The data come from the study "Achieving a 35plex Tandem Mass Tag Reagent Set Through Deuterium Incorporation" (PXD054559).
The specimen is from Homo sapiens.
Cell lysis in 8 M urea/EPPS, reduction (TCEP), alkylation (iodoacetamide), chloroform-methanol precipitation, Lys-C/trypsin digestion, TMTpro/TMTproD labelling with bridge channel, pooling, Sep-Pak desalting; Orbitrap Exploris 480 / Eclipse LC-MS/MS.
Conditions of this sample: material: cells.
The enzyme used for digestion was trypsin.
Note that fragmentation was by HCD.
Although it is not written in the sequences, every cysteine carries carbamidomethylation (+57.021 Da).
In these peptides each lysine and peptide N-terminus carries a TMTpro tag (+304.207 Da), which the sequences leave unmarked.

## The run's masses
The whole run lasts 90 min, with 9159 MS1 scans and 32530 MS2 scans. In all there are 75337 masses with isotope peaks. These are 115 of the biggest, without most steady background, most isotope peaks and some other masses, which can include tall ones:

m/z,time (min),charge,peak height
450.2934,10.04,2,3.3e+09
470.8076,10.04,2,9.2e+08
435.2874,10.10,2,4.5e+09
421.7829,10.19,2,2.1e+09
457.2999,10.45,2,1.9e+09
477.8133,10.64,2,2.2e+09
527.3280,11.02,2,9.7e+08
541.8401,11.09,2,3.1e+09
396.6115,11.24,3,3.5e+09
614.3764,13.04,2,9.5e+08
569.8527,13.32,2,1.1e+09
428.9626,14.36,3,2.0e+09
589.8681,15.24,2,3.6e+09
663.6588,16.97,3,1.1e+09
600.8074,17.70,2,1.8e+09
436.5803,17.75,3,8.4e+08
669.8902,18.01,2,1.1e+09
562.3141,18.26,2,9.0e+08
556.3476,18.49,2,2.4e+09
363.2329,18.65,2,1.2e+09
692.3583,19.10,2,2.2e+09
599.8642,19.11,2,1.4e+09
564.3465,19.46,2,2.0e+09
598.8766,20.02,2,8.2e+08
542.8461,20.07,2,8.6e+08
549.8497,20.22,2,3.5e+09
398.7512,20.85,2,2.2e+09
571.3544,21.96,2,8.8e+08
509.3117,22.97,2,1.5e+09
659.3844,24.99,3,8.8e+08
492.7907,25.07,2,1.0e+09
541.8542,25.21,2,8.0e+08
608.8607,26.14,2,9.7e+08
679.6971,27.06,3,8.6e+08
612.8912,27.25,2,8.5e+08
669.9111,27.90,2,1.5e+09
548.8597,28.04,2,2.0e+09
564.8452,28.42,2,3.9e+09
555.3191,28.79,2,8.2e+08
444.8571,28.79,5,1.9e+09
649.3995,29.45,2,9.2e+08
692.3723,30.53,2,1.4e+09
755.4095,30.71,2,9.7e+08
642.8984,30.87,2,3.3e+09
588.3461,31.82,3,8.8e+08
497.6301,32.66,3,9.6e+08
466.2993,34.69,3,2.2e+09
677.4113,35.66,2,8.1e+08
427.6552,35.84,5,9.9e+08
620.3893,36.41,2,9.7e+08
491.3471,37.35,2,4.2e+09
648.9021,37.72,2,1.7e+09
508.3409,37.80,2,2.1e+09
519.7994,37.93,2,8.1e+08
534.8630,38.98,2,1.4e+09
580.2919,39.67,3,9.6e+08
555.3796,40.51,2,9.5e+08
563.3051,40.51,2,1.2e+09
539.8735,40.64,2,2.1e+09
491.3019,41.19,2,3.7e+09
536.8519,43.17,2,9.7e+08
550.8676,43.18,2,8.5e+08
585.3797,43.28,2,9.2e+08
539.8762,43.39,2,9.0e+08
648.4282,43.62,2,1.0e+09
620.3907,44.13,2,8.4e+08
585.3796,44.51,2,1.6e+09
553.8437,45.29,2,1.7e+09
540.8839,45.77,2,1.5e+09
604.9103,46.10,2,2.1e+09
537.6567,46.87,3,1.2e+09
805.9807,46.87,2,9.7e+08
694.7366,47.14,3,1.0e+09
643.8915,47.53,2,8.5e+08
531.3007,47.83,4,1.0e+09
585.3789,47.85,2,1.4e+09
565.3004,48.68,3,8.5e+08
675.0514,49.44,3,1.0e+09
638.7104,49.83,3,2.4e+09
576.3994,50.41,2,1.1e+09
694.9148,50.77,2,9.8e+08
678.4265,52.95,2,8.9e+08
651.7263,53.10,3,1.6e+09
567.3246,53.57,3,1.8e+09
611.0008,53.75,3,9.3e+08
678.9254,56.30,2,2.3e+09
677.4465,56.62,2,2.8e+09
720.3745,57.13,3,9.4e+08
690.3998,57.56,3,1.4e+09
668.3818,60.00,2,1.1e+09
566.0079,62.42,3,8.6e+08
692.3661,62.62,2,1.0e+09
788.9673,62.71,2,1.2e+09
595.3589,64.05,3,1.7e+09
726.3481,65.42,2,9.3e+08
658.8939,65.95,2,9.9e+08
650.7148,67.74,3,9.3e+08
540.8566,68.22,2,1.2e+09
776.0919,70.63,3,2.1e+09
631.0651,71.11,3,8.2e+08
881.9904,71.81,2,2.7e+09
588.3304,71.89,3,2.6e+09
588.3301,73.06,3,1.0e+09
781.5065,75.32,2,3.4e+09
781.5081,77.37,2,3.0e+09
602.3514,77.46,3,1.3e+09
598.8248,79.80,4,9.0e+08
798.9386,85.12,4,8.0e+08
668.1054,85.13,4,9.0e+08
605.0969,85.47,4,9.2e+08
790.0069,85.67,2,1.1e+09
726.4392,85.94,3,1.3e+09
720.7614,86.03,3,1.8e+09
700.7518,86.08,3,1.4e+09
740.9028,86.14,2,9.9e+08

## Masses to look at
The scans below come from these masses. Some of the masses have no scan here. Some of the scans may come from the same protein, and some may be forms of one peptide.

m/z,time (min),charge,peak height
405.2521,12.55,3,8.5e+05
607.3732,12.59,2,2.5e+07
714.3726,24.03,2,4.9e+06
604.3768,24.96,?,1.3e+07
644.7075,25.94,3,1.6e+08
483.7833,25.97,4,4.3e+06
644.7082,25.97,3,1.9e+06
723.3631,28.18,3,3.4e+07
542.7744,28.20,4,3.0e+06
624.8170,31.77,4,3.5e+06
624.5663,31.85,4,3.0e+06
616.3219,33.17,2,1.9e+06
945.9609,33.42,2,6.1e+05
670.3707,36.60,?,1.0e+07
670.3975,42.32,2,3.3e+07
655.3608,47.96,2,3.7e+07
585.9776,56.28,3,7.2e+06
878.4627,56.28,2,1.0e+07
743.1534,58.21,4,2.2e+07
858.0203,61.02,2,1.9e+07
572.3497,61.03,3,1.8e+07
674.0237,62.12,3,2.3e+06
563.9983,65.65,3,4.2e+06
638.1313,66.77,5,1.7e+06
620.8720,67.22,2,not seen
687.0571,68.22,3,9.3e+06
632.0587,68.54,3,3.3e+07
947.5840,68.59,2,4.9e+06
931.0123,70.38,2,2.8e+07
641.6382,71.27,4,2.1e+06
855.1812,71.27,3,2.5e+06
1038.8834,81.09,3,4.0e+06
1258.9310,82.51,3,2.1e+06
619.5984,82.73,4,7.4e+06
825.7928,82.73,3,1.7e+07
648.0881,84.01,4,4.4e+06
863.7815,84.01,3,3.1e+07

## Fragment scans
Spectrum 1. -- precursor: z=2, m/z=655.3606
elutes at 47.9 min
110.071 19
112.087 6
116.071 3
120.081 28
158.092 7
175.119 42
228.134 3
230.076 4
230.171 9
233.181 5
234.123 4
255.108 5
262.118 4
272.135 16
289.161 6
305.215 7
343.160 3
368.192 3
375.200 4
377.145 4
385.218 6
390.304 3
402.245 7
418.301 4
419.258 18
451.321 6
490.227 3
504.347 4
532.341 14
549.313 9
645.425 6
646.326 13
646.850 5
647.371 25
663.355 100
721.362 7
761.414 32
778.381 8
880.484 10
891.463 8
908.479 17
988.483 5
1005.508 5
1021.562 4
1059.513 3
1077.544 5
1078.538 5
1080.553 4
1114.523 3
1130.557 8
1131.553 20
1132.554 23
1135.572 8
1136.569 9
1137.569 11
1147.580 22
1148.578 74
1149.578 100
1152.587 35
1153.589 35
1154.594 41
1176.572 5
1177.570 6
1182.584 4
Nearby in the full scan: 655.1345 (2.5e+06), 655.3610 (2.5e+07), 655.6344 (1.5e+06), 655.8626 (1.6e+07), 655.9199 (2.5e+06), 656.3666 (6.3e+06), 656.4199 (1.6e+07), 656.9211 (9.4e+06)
Shortlist:
1) NIDNFLNR, high, 99%
Peak labels:
112.09  imm(R-NH3)
120.08  imm(F)
158.09  y1-NH3+
175.12  y1+
228.13  int. LN
230.08  int. DN
234.12  int. NF-CO
262.12  int. NF
272.14  y2-NH3+
289.16  y2+
305.22  whole tag
343.16  int. IDN
375.20  int. NFL
377.15  int. DNF
385.22  y3-NH3+
402.25  y3+
419.26  b1+
490.23  int. IDNF
504.35  a2+
532.34  b2+
549.31  y4+
646.33  y5-NH3+
646.85  precursor-NH3++
647.37  b3+
663.36  y5+
761.41  b4+
778.38  y6+
880.48  a5+
891.46  y7+
908.48  b5+
1021.56  b6+

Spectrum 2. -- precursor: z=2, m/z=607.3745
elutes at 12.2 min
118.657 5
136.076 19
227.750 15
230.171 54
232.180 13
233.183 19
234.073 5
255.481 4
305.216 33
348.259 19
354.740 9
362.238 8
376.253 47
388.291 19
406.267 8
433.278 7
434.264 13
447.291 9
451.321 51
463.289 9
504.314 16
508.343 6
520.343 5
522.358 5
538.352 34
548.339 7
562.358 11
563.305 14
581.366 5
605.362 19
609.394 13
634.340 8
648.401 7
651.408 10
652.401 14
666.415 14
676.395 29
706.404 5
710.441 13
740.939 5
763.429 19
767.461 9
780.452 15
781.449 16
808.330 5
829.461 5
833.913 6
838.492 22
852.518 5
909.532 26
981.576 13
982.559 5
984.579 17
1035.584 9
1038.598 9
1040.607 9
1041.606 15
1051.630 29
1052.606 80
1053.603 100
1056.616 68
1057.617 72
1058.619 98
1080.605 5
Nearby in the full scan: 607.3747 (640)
Shortlist:
1) AGATASK, high, 99%
Peak labels:
305.22  whole tag
348.26  a1+
376.25  b1+
433.28  b2+
451.32  y1+
504.31  b3+
520.34  y2-H2O+
538.35  y2+
605.36  b4+
609.39  y3+
648.40  a5+
676.40  b5+
710.44  y4+
763.43  b6+
838.49  y6+

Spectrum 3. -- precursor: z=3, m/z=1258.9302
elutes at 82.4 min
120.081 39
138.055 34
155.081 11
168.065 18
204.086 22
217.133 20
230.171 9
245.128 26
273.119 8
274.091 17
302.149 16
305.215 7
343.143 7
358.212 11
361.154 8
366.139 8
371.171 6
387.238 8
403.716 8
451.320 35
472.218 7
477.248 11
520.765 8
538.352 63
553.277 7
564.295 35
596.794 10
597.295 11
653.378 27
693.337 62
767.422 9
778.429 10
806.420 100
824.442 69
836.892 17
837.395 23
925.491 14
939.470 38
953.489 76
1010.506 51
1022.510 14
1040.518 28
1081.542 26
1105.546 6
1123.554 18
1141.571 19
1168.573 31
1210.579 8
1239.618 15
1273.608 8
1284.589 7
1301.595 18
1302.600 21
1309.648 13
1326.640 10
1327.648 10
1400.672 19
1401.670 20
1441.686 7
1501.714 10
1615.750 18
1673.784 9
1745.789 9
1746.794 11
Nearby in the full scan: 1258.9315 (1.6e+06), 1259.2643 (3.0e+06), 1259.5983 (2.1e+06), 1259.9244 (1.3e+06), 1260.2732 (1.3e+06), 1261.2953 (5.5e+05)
Shortlist:
1) GSDELFSTCVTNGPFIMSSNSASAAN[+0.9840]GNDSK, high, 99%
Peak labels:
120.08  imm(F)
155.08  int. GP
217.13  int. PF-CO
245.13  int. PF
273.12  int. TNG
302.15  int. GPF
305.22  whole tag
343.14  int. TCV-H2O
358.21  int. PFI
361.15  int. TCV
403.72  y5-H2O++
451.32  y1+
538.35  y2+
564.30  b3+
653.38  y3+
693.34  b4+
767.42  y4+
778.43  a5+
806.42  b5+
824.44  y5+
925.49  a6+
939.47  y6+
953.49  b6+
1010.51  y7+
1022.51  b7-H2O+
1040.52  b7+
1081.54  y8+
1123.55  b8-H2O+
1141.57  b8+
1168.57  y9+
1239.62  y10+
1273.61  a9+
1301.60  b9+
1302.60  b9+ isotope
1326.64  y11+
1327.65  y11+ isotope
1400.67  b10+
1401.67  b10+ isotope
1501.71  b11+
1615.75  b12+
1745.79  y15+
1746.79  y15+ isotope

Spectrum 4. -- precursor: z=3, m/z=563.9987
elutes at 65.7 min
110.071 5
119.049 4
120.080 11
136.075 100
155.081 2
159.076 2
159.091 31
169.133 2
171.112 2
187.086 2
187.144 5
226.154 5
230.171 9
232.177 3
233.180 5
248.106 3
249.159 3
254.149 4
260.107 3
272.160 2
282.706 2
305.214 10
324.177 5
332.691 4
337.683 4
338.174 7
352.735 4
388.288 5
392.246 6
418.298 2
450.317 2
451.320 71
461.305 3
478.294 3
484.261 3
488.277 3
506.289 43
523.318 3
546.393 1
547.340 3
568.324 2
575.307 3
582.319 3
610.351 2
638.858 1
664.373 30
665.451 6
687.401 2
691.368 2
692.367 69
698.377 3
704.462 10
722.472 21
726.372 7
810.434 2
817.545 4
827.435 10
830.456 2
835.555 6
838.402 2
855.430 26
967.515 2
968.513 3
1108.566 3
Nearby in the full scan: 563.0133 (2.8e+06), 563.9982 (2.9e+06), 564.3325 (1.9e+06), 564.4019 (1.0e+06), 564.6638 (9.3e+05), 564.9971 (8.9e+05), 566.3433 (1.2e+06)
Shortlist:
1) SNWYLGTIK, high, 99%
Peak labels:
136.08  imm(Y)
159.08  int. GT
159.09  imm(W)
171.11  int. LG
254.15  int. LGT-H2O
272.16  int. LGT
282.71  y2++
305.21  whole tag
352.74  y4-H2O++
392.25  b1+
451.32  y1+
478.29  a2+
488.28  b2-H2O+
506.29  b2+
546.39  y2-H2O+
664.37  a3+
665.45  y3+
692.37  b3+
704.46  y4-H2O+
722.47  y4+
817.55  y5-H2O+
827.44  a4+
835.56  y5+
838.40  b4-NH3+
855.43  b4+
968.51  b5+
1108.57  b7-H2O+

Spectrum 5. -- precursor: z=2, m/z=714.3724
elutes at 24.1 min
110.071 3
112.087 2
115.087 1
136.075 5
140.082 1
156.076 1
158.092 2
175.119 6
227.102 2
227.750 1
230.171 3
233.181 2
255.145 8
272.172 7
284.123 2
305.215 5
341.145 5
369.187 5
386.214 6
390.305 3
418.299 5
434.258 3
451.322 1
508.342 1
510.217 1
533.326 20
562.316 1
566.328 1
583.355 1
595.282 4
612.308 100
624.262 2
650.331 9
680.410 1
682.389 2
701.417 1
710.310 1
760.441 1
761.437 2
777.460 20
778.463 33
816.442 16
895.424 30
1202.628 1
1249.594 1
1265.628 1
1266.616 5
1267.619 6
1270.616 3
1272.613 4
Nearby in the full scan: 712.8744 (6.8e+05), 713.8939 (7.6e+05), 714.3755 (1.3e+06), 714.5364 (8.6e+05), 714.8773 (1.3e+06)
Shortlist:
1) LDPADPENPR, high, 99%
Peak labels:
112.09  imm(R-NH3)
158.09  y1-NH3+
175.12  y1+
227.10  int. PE
255.15  y2-NH3+
272.17  y2+
284.12  int. DPA
305.22  whole tag
341.15  int. PEN
369.19  y3-NH3+
386.21  y3+
390.31  a1+
418.30  b1+
510.22  int. PADPE
533.33  b2+
595.28  y5-NH3+
612.31  y5+
624.26  int. PADPEN
701.42  b4+
710.31  y6-NH3+
816.44  b5+
895.42  y8+

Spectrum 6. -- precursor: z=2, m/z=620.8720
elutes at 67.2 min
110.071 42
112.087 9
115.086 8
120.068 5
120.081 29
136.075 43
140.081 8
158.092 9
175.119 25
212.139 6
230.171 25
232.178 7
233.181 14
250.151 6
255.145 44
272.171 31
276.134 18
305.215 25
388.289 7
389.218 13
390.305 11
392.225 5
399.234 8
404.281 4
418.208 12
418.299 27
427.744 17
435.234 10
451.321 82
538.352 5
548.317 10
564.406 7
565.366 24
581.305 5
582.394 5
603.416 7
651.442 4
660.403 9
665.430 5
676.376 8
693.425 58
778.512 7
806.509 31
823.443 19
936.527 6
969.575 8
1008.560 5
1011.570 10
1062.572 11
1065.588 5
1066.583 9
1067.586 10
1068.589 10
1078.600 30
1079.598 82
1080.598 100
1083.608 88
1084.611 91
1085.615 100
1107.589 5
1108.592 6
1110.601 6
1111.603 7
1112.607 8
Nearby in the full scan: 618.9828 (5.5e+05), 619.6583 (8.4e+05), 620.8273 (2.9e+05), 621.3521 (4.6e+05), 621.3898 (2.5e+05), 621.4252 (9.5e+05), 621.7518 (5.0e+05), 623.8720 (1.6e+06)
Shortlist:
1) LFQLYPR, high, 99%
Peak labels:
112.09  imm(R-NH3)
120.08  imm(F)
136.08  imm(Y)
158.09  y1-NH3+
175.12  y1+
255.15  y2-NH3+
272.17  y2+
305.22  whole tag
389.22  int. FQL
390.31  a1+
418.21  y3-NH3+
418.30  b1+
435.23  y3+
548.32  y4+
565.37  b2+
665.43  a3+
676.38  y5+
693.43  b3+
778.51  a4+
806.51  b4+
823.44  y6+
969.58  b5+

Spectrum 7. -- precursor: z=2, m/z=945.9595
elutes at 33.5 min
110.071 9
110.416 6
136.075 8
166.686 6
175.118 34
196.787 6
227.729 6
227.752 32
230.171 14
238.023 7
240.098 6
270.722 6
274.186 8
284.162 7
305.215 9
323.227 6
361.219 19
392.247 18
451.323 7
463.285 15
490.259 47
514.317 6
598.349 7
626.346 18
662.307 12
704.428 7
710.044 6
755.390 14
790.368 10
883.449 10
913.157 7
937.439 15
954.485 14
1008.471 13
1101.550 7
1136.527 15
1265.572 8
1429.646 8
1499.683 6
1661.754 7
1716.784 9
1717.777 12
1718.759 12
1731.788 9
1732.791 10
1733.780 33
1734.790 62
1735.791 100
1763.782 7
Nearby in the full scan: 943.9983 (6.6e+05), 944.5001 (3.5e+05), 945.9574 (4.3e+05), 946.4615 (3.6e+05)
Shortlist:
1) SAYEQAFQGDESVR, high, 99%
Peak labels:
136.08  imm(Y)
175.12  y1+
274.19  y2+
305.22  whole tag
361.22  y3+
392.25  b1+
463.29  b2+
490.26  y4+
598.35  a3+
626.35  b3+
662.31  y6+
755.39  b4+
790.37  y7+
883.45  b5+
937.44  y8+
954.49  b6+
1008.47  y9+
1101.55  b7+
1136.53  y10+
1265.57  y11+
1499.68  y13+
1716.78  b13+
1717.78  b13+ isotope

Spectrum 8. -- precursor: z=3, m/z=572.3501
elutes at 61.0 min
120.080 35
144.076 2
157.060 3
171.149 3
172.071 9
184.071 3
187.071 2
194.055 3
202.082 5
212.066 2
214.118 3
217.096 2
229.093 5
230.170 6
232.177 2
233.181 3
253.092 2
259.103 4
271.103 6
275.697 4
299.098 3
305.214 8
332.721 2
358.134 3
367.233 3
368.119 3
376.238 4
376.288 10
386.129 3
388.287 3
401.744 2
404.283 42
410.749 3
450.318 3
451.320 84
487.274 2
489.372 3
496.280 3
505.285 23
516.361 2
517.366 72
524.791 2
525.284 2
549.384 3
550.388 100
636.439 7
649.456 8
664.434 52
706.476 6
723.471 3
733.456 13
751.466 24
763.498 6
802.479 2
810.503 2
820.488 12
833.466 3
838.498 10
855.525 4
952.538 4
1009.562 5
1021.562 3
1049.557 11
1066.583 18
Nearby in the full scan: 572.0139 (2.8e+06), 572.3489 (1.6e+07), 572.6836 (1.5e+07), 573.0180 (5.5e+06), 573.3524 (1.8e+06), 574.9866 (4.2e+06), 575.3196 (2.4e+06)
Shortlist:
1) VLFSSNGGVVK, high, 99%
Peak labels:
120.08  imm(F)
144.08  int. NG-CO
172.07  int. NG
184.07  int. SN-H2O
202.08  int. SN
214.12  int. GGV
229.09  int. NGG
259.10  int. SNG
275.70  y2++
305.21  whole tag
376.29  a1+
404.28  b1+
451.32  y1+
489.37  a2+
517.37  b2+
550.39  y2+
636.44  a3+
649.46  y3+
664.43  b3+
706.48  y4+
723.47  a4+
733.46  b4-H2O+
751.47  b4+
763.50  y5+
810.50  a5+
820.49  b5-H2O+
838.50  b5+
952.54  b6+
1009.56  b7+
1049.56  b8-NH3+
1066.58  b8+

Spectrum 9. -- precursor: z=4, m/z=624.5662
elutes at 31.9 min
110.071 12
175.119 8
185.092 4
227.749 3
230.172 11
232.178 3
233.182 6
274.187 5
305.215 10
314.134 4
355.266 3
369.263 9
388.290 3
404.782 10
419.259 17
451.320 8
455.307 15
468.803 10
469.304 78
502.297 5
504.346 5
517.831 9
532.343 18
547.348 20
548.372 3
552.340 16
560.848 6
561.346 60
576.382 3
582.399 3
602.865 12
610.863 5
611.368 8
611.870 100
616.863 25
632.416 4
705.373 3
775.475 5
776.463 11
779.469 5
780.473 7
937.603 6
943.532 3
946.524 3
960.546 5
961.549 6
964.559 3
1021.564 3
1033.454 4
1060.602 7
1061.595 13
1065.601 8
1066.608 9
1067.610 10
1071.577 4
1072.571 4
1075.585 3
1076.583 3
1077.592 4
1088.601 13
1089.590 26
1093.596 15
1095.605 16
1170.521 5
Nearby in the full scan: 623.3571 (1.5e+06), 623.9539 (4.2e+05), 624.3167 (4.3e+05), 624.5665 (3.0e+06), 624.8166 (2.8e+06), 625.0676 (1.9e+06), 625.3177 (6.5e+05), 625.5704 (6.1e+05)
Shortlist:
1) NIVQSTEHLHEDNGDVEVR, fairly high, 90%
Peak labels:
110.07  imm(H)
175.12  y1+
274.19  y2+
305.22  whole tag
419.26  b1+
502.30  y4+
504.35  a2+
532.34  b2+
1076.58  b7+
1077.59  b7+ isotope

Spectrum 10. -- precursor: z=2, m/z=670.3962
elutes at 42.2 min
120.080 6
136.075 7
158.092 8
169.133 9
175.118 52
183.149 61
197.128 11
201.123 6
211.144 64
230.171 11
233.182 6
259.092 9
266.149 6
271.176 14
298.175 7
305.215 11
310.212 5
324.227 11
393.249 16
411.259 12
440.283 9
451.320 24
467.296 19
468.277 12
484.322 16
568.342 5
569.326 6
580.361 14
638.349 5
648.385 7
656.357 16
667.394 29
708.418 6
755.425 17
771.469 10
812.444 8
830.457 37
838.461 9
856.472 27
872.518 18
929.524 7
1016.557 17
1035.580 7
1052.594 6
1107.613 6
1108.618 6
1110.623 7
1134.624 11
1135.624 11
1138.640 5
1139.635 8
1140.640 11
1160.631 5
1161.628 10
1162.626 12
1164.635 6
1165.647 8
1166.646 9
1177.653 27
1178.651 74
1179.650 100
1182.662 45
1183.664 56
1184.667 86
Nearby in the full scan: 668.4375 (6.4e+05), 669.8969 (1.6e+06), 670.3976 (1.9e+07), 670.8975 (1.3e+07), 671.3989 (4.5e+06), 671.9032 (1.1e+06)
Shortlist:
1) YTSVTPVLR, high, 99%
Peak labels:
136.08  imm(Y)
158.09  y1-NH3+
175.12  y1+
271.18  y2-NH3+
298.18  int. VTP
305.22  whole tag
310.21  int. PVL
411.26  int. TPVL
440.28  a1+
467.30  y4-NH3+
468.28  b1+
484.32  y4+
568.34  y5-NH3+
569.33  b2+
638.35  b3-H2O+
656.36  b3+
755.43  b4+
771.47  y7+
838.46  b5-H2O+
856.47  b5+
872.52  y8+
1052.59  b7+

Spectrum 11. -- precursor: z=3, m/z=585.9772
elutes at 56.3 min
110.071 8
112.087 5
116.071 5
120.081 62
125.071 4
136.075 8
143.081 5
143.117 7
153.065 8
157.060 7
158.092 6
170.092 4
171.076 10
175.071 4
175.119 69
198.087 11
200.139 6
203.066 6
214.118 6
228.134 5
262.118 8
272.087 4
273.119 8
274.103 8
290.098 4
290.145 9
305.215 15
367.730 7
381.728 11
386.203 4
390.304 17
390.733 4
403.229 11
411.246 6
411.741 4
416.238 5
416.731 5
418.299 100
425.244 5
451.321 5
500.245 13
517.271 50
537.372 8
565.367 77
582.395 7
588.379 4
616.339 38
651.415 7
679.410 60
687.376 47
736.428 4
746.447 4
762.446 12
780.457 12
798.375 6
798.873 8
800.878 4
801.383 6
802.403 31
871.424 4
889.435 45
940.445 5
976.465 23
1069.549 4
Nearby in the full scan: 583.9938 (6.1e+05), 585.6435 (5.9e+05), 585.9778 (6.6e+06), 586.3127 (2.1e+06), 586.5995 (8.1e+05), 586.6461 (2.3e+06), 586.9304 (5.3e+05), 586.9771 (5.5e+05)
Shortlist:
1) LFNTSSDAVNLDR, high, 99%
Peak labels:
112.09  imm(R-NH3)
120.08  imm(F)
157.06  int. SS-H2O
158.09  y1-NH3+
175.07  int. SS
175.12  y1+
200.14  int. NL-CO
203.07  int. SD
214.12  int. VN
228.13  int. NL
262.12  int. FN
272.09  int. SSD-H2O
273.12  y2-NH3+
274.10  int. SDA
290.10  int. SSD
290.15  y2+
305.22  whole tag
386.20  y3-NH3+
390.30  a1+
403.23  y3+
418.30  b1+
500.25  y4-NH3+
517.27  y4+
537.37  a2+
565.37  b2+
616.34  y5+
651.42  a3+
679.41  b3+
687.38  y6+
762.45  b4-H2O+
780.46  b4+
802.40  y7+
871.42  y8-H2O+
889.44  y8+
976.47  y9+
1069.55  b7+

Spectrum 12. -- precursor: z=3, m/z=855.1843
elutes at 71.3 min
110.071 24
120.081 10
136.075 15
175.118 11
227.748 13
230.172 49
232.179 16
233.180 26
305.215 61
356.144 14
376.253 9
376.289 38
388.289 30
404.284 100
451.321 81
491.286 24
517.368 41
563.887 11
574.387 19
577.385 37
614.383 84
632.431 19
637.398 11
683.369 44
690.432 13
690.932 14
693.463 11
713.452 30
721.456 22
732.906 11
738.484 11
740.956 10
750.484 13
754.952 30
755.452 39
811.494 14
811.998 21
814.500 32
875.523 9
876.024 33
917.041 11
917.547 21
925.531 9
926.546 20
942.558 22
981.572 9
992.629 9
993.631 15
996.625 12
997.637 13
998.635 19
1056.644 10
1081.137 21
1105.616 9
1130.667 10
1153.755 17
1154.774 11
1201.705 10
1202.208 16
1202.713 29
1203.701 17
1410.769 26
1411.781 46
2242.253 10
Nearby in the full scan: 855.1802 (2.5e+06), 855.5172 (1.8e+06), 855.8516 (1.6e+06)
Shortlist:
1) VIGFKPEEIQTVYK, high, 99%
Peak labels:
120.08  imm(F)
136.08  imm(Y)
305.22  whole tag
356.14  int. PEE
376.29  a1+
404.28  b1+
451.32  y1+
517.37  b2+
574.39  b3+
577.39  b5++
614.38  y2+
637.40  int. GFK
690.43  b7++
690.93  b7++ isotope
693.46  a4+
713.45  y3+
721.46  b4+
750.48  int. IGFK
754.95  b8++
755.45  b8++ isotope
811.49  b9++
812.00  b9++ isotope
814.50  y4+
875.52  b10++
917.04  b11-H2O++
917.55  b11-H2O++ isotope
925.53  y5-NH3+
942.56  y5+
1153.76  b5+
1410.77  y9+

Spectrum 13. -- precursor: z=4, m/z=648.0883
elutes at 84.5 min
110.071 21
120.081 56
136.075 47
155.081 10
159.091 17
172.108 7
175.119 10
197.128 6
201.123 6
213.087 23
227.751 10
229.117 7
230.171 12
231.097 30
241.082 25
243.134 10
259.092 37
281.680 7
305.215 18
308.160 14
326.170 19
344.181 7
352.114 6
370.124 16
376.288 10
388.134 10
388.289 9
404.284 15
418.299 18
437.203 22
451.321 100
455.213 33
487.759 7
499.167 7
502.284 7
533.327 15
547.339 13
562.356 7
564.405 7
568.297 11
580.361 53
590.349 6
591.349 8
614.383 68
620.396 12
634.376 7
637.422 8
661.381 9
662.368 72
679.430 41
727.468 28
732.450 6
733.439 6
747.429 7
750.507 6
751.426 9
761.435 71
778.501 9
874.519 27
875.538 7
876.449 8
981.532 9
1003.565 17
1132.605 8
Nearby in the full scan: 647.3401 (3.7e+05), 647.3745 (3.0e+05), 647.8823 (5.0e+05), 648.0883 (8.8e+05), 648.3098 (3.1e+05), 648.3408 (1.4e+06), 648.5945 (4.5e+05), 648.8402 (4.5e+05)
Shortlist:
1) VEEVLEEEEEEYVVEK, high, 99%
Peak labels:
136.08  imm(Y)
201.12  int. EV-CO
229.12  int. EV
231.10  int. EE-CO
241.08  int. EE-H2O
243.13  int. LE
259.09  int. EE
281.68  y2-H2O++
305.22  whole tag
370.12  int. EEE-H2O
376.29  a1+
388.13  int. EEE
404.28  b1+
451.32  y1+
533.33  b2+
562.36  y2-H2O+
580.36  y2+
634.38  a3+
662.37  b3+
679.43  y3+
733.44  a4+
761.44  b4+
778.50  y4+
874.52  b5+
1003.57  b6+
1132.61  b7+

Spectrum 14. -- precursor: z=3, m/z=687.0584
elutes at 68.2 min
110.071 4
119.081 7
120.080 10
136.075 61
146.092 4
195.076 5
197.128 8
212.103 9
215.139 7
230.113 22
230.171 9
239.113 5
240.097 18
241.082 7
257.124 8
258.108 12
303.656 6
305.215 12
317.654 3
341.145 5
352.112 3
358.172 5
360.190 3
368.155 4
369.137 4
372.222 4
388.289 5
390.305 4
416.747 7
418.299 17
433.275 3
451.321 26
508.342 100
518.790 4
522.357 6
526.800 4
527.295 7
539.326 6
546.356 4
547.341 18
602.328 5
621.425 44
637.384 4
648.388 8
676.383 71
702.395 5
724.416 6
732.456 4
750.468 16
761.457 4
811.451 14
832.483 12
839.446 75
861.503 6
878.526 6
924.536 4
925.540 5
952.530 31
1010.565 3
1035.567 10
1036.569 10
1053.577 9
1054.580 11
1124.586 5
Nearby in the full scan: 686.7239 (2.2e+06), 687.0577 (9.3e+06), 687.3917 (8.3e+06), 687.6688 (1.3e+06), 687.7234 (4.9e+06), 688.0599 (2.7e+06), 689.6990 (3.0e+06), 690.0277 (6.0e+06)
Shortlist:
1) LEEYLTQQEIGK, high, 99%
Peak labels:
136.08  imm(Y)
197.13  int. LT-H2O
212.10  int. TQ-H2O
215.14  int. LT
230.11  int. TQ
240.10  int. QE-H2O
257.12  int. QQ
258.11  int. QE
305.22  whole tag
358.17  int. TQQ
390.31  a1+
418.30  b1+
451.32  y1+
508.34  y2+
547.34  b2+
621.43  y3+
648.39  a3+
676.38  b3+
732.46  y4-H2O+
750.47  y4+
811.45  a4+
839.45  b4+
861.50  y5-NH3+
878.53  y5+
924.54  a5+
925.54  a5+ isotope
952.53  b5+
1035.57  b6-H2O+
1036.57  b6-H2O+ isotope
1053.58  b6+
1054.58  b6+ isotope

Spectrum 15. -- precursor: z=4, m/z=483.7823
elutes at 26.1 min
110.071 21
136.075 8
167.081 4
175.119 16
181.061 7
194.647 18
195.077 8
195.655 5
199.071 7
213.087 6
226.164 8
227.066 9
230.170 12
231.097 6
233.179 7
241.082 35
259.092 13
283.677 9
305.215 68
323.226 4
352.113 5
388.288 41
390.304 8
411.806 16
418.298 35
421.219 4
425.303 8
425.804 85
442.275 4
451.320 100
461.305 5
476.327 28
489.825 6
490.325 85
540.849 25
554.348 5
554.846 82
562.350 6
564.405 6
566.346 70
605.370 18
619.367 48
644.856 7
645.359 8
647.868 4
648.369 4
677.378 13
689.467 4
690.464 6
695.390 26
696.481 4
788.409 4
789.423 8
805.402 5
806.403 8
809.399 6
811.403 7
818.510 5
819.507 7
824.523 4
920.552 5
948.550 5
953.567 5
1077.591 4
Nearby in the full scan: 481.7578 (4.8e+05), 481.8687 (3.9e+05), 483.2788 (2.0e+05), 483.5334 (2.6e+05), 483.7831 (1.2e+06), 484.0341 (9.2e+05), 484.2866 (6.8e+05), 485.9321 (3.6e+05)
Shortlist:
1) LKEEEEDK, high, 99%
Peak labels:
226.16  y1++
231.10  int. EE-CO
241.08  int. EE-H2O
259.09  int. EE
283.68  y2++
305.22  whole tag
390.30  a1+
418.30  b1+
425.80  b2++
451.32  y1+
490.33  b3++
554.85  b4++
562.35  int. KE
566.35  y2+
619.37  b5++
677.38  y3-H2O+
695.39  y3+

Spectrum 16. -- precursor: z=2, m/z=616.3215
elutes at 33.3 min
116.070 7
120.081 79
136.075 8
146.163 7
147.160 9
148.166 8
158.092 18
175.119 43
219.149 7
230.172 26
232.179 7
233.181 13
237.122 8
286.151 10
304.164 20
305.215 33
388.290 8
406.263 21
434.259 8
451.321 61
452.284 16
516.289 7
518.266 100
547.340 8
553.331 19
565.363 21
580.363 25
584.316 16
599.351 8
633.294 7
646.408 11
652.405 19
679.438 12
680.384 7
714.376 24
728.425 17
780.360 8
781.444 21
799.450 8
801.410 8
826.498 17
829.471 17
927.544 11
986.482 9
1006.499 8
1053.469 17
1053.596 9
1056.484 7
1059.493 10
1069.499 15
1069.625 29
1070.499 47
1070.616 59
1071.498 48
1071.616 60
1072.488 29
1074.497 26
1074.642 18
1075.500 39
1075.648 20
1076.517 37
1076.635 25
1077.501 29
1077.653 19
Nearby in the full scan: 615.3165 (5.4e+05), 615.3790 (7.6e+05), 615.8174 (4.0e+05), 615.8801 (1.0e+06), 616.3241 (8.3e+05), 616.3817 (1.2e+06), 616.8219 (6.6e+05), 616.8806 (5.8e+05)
Shortlist:
1) FFDSQGAR, high, 99%
Peak labels:
120.08  imm(F)
158.09  y1-NH3+
175.12  y1+
286.15  y3-NH3+
305.22  whole tag
452.28  b1+
518.27  y5+
599.35  b2+
633.29  y6+
714.38  b3+
780.36  y7+
801.41  b4+
986.48  b6+

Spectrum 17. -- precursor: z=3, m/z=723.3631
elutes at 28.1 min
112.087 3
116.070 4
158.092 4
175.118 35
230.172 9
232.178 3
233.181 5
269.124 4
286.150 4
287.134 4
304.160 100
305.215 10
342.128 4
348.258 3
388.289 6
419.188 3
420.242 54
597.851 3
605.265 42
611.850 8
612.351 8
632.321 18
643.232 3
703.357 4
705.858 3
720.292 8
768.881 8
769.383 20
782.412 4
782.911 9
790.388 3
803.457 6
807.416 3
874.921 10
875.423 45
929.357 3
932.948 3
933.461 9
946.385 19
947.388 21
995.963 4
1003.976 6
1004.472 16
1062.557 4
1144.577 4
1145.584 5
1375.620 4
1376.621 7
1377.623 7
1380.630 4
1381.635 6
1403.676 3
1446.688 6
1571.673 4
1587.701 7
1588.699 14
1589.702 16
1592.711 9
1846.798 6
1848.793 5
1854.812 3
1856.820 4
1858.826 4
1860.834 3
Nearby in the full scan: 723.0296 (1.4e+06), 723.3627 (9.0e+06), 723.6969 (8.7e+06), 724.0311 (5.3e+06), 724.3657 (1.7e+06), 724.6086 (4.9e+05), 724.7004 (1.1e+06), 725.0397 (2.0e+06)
Shortlist:
1) DPDASKPEDWDER, high, 99%
Peak labels:
112.09  imm(R-NH3)
158.09  y1-NH3+
175.12  y1+
286.15  y2-H2O+
287.13  y2-NH3+
304.16  y2+
305.22  whole tag
342.13  int. PED
419.19  y3+
420.24  b1+
605.27  y4+
611.85  b6++
612.35  b6++ isotope
632.32  b3+
643.23  int. PEDWD
703.36  b4+
720.29  y5+
768.88  y10++
782.41  b9++
790.39  b5+
803.46  int. PDASK
874.92  y12++
929.36  y7-NH3+
946.39  y7+
947.39  y7+ isotope

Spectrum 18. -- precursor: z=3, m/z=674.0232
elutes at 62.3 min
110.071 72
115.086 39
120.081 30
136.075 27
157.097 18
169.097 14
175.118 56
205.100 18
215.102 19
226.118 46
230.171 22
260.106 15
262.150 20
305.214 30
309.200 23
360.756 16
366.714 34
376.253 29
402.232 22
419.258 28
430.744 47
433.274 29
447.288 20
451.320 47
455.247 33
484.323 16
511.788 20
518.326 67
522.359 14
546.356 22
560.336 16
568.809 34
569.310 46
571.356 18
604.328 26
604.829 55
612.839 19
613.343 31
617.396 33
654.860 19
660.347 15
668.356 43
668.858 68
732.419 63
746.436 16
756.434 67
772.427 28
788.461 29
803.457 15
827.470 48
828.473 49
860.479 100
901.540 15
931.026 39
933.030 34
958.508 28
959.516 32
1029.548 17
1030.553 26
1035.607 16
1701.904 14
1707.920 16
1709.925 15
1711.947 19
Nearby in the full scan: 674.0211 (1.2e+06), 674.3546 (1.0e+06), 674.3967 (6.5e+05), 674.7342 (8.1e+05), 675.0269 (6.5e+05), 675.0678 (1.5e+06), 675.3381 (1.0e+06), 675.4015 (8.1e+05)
Shortlist:
1) AAAVDAGMAMAGQSPVLR, high, 99%
Peak labels:
175.12  y1+
260.11  int. AGM
305.21  whole tag
376.25  b1+
447.29  b2+
484.32  y4+
518.33  b3+
571.36  y5+
617.40  b4+
668.36  precursor-NH3+++
732.42  b5+
756.43  y7+
803.46  b6+
827.47  y8+
828.47  y8+ isotope
860.48  b7+
958.51  y9+
959.52  y9+ isotope
1029.55  y10+

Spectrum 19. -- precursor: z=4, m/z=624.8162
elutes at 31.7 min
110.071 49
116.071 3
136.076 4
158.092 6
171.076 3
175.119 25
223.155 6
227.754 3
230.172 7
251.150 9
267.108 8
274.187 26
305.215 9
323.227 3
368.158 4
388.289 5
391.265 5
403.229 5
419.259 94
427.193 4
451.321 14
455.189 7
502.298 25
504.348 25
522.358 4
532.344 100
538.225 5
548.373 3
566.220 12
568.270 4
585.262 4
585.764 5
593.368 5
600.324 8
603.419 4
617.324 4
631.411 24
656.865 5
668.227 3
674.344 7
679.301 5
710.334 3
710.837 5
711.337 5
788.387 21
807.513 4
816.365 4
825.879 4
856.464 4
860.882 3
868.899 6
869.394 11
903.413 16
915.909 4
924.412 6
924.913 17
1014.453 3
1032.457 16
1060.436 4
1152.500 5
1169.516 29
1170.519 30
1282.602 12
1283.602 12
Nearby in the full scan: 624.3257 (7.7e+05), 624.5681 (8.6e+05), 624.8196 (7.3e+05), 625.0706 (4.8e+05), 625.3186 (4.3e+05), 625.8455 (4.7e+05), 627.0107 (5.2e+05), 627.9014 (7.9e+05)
Shortlist:
1) NIVQSTEHLHEDNGDVEVR via the M+1 peak, high, 98%
Peak labels:
110.07  imm(H)
158.09  y1-NH3+
175.12  y1+
223.16  int. HL-CO
251.15  int. HL
267.11  int. EH
274.19  y2+
305.22  whole tag
368.16  int. TEH
391.27  a1+
403.23  y3+
419.26  b1+
455.19  int. STEH
502.30  y4+
504.35  a2+
532.34  b2+
585.26  y10++
585.76  y10++ isotope
603.42  a3+
617.32  y5+
631.41  b3+
674.34  y6+
710.33  y12++
710.84  y12++ isotope
711.34  y12++ 2nd isotope
788.39  y7+
816.37  y14-H2O++
868.90  y15++
869.39  y15++ isotope
903.41  y8+
924.41  y16-NH3++
924.91  y16-NH3++ isotope
1014.45  y9-H2O+
1032.46  y9+
1152.50  y10-NH3+
1169.52  y10+
1170.52  y10+ isotope
1282.60  y11+
1283.60  y11+ isotope

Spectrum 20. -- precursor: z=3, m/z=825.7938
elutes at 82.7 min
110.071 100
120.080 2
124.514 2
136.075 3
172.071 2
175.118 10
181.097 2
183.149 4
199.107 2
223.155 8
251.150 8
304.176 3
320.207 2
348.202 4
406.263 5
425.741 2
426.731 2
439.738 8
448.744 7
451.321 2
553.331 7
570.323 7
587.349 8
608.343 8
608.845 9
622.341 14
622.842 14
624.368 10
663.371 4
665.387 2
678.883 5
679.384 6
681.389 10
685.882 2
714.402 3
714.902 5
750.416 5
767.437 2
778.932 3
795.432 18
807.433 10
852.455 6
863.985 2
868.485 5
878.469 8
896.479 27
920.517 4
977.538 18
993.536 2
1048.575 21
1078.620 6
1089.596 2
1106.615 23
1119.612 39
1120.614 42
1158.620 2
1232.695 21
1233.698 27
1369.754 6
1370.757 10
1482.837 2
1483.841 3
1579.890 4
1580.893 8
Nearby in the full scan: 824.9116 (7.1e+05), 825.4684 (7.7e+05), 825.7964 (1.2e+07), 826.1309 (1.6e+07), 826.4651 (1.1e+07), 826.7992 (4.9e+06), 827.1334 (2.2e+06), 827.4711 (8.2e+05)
Shortlist:
1) TFAGNTPLHLAAGLGYPTLTR, high, 99%
Peak labels:
110.07  imm(H)
120.08  imm(F)
136.08  imm(Y)
172.07  int. GN
175.12  y1+
181.10  int. TP-H2O
199.11  int. TP
223.16  int. LH-CO
251.15  int. LH
348.20  int. PLH
406.26  b1+
553.33  b2+
570.32  y5-NH3+
587.35  y5+
608.34  y12-NH3++
608.85  y12-NH3++ isotope
622.34  b9++
622.84  b9++ isotope
624.37  b3+
663.37  b4-H2O+
678.88  b10++
679.38  b10++ isotope
681.39  b4+
714.40  b11++
714.90  b11++ isotope
750.42  y6+
767.44  a5+
795.43  b5+
807.43  y7+
868.49  a6+
878.47  b6-H2O+
896.48  b6+
920.52  y8+
977.54  y9+
993.54  b7+
1048.58  y10+
1078.62  a8+
1089.60  b8-NH3+
1106.62  b8+
1119.61  y11+
1120.61  y11+ isotope
1232.70  y12+
1233.70  y12+ isotope
1369.75  y13+
1482.84  y14+
1483.84  y14+ isotope
1579.89  y15+

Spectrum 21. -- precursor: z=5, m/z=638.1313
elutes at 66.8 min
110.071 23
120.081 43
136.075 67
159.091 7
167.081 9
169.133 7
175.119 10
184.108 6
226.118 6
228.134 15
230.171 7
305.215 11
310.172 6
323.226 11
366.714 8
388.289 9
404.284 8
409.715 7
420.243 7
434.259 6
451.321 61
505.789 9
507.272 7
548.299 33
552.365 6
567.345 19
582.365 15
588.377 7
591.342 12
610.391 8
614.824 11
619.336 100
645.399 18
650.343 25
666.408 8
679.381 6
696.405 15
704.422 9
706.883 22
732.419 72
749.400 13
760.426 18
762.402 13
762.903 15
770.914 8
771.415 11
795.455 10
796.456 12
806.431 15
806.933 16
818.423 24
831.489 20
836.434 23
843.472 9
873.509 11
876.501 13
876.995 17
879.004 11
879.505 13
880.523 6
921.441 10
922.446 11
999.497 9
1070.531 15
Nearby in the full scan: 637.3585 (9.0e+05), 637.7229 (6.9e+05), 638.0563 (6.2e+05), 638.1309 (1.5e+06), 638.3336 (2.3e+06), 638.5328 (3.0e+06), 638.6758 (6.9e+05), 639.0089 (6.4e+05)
Shortlist:
1) ENALVQMADGNQAQLAMSHLN[+0.9840]GHK, high, 99%
Peak labels:
110.07  imm(H)
228.13  int. VQ
305.22  whole tag
434.26  b1+
451.32  y1+
505.79  y6++
548.30  b2+
588.38  y2+
591.34  a3+
614.82  y8++
619.34  b3+
645.40  y3+
650.34  y9++
704.42  a4+
706.88  y10++
732.42  b4+
760.43  y4+
762.40  y11-NH3++
762.90  y11-NH3++ isotope
770.91  y11++
771.42  y11++ isotope
806.43  y12++
806.93  y12++ isotope
831.49  b5+
873.51  y5+

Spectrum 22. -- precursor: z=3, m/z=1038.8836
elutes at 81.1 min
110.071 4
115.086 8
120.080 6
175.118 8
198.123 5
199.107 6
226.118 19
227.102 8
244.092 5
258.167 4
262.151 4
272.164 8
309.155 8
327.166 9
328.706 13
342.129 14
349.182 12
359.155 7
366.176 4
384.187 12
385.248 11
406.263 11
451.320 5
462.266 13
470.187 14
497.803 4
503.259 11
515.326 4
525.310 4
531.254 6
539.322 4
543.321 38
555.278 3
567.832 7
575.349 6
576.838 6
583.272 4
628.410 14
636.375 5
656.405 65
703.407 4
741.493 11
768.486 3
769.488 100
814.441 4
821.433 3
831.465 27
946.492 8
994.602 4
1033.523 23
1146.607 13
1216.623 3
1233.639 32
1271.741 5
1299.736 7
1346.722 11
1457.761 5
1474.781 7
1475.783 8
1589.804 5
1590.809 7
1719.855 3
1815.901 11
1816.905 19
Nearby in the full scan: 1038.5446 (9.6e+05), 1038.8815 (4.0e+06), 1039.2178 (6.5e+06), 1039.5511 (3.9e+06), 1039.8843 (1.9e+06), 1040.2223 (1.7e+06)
Shortlist:
1) THLLPQTGFPEDQLSLSDQQILSSR, high, 99%
Peak labels:
110.07  imm(H)
120.08  imm(F)
175.12  y1+
198.12  int. PQ-CO
199.11  int. PE-CO
226.12  int. PQ
227.10  int. PE
244.09  int. DQ
262.15  y2+
272.16  b2++
309.16  int. PQT-H2O
327.17  int. PQT
328.71  b3++
342.13  int. PED
349.18  y3+
384.19  int. PQTG
385.25  b4++
406.26  b1+
462.27  y4+
470.19  int. PEDQ
497.80  b6++
515.33  a2+
525.31  b2-H2O+
531.25  int. PQTGF
539.32  b7-H2O++
543.32  b2+
567.83  b8-H2O++
575.35  y5+
576.84  b8++
583.27  int. PEDQL
628.41  a3+
656.41  b3+
703.41  y6+
741.49  a4+
769.49  b4+
814.44  y7-NH3+
831.47  y7+
946.49  y8+
994.60  b6+
1033.52  y9+
1146.61  y10+
1216.62  y11-NH3+
1233.64  y11+
1271.74  a9+
1299.74  b9+
1346.72  y12+
1457.76  y13-NH3+
1474.78  y13+
1475.78  y13+ isotope
1589.80  y14+
1590.81  y14+ isotope
1815.90  y16+
1816.91  y16+ isotope

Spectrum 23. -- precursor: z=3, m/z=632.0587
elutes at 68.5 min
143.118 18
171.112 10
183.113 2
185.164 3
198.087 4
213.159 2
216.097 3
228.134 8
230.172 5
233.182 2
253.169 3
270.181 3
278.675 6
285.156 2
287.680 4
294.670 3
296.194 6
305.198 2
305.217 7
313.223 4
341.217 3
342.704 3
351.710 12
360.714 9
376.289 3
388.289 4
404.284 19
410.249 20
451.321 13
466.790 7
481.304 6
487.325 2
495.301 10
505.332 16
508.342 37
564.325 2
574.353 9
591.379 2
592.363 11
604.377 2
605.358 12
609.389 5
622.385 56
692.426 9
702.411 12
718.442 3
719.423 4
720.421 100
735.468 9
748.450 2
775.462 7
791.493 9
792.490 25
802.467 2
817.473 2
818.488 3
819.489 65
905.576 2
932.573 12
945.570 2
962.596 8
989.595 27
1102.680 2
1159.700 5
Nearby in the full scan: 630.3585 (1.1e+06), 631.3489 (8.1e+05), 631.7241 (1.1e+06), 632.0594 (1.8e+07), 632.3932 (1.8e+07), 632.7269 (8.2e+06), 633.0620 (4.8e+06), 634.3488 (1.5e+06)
Shortlist:
1) VTSQVLGLGINGK, high, 99%
Peak labels:
143.12  int. LG-CO
171.11  int. LG
185.16  int. VL-CO
198.09  int. SQ-H2O
213.16  int. VL
216.10  int. SQ
228.13  int. QV
270.18  int. VLG
285.16  int. GIN
305.22  whole tag
341.22  int. QVL
376.29  a1+
404.28  b1+
451.32  y1+
487.33  b2-H2O+
505.33  b2+
508.34  y2+
574.35  b3-H2O+
592.36  b3+
604.38  y3-H2O+
605.36  y3-NH3+
622.39  y3+
692.43  a4+
702.41  b4-H2O+
718.44  y4-NH3+
720.42  b4+
735.47  y4+
775.46  y5-NH3+
791.49  a5+
792.49  y5+
802.47  b5-NH3+
819.49  b5+
905.58  y6+
932.57  b6+
945.57  y7-NH3+
962.60  y7+
989.60  b7+
1102.68  b8+
1159.70  b9+

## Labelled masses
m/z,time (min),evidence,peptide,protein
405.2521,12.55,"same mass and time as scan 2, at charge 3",AGATASK,ANKLE2
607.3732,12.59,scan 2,AGATASK,ANKLE2
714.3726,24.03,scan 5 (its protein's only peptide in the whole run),LDPADPENPR,SLC30A1 (rests on one peptide)
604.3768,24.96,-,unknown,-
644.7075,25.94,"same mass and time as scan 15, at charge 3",LKEEEEDK,CALR
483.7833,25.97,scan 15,LKEEEEDK,CALR
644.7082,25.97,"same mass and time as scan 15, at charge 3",LKEEEEDK,CALR
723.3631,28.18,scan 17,DPDASKPEDWDER,CALR
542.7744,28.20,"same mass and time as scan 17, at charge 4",DPDASKPEDWDER,CALR
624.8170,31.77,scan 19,NIVQSTEHLHEDNGDVEVR via the M+1 peak,ATAD2
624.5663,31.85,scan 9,NIVQSTEHLHEDNGDVEVR,ATAD2
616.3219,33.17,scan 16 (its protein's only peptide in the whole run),FFDSQGAR,TICRR (rests on one peptide)
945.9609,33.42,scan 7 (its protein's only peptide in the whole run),SAYEQAFQGDESVR,LRP1 (rests on one peptide)
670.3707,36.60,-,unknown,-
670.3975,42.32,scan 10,YTSVTPVLR,PTBP1
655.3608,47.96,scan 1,NIDNFLNR,ROCK2
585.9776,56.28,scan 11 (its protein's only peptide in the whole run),LFNTSSDAVNLDR,USP46 (rests on one peptide)
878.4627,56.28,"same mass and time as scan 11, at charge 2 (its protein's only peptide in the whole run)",LFNTSSDAVNLDR,USP46 (rests on one peptide)
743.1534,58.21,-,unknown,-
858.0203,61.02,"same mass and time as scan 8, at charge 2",VLFSSNGGVVK,PTBP1
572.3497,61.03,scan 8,VLFSSNGGVVK,PTBP1
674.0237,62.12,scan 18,AAAVDAGMAMAGQSPVLR,PTBP1
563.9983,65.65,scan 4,SNWYLGTIK,ATAD2
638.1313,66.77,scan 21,ENALVQMADGNQAQLAMSHLN[+0.9840]GHK,PTBP1
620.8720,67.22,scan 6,LFQLYPR,MRPL41
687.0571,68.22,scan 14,LEEYLTQQEIGK,ANKLE2
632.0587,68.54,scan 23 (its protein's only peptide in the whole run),VTSQVLGLGINGK,MAPKAPK2 (rests on one peptide)
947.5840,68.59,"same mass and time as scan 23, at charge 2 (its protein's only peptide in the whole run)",VTSQVLGLGINGK,MAPKAPK2 (rests on one peptide)
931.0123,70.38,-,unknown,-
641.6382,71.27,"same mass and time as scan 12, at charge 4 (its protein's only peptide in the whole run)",VIGFKPEEIQTVYK,MYO1D (rests on one peptide)
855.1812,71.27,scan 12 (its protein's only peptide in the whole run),VIGFKPEEIQTVYK,MYO1D (rests on one peptide)
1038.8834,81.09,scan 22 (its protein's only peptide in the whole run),THLLPQTGFPEDQLSLSDQQILSSR,SENP1 (rests on one peptide)
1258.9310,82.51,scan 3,GSDELFSTCVTNGPFIMSSNSASAAN[+0.9840]GNDSK,PTBP1
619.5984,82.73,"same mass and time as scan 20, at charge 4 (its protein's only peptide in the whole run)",TFAGNTPLHLAAGLGYPTLTR,NFKB2 (or a close relative) (rests on one peptide)
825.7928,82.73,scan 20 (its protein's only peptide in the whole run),TFAGNTPLHLAAGLGYPTLTR,NFKB2 (or a close relative) (rests on one peptide)
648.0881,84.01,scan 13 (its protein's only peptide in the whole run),VEEVLEEEEEEYVVEK,CBX1 (rests on one peptide)
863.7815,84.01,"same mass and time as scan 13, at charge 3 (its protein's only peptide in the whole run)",VEEVLEEEEEEYVVEK,CBX1 (rests on one peptide)

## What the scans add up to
- Scans 2 and 14: 2 peptides of Ankyrin repeat and LEM domain-containing protein 2 (ANKLE2, Q86XL3). These scans cover residues 188-194 and 599-610 of its 938 residues.
- Scans 3, 8, 10, 18 and 21: 5 peptides of Polypyrimidine tract-binding protein 1 (PTBP1, P26599). These scans cover residues 15-45, 114-122, 168-185, 401-424 and 498-508 of its 557 residues.
- Scans 4, 9 and 19: 2 peptides of ATPase family AAA domain-containing protein 2 (ATAD2, Q6PL18). These scans cover residues 137-155 and 1170-1178 of its 1390 residues.
- Scans 15 and 17: 2 peptides of Calreticulin (CALR, P27797). These scans cover residues 210-222 and 367-374 of its 417 residues.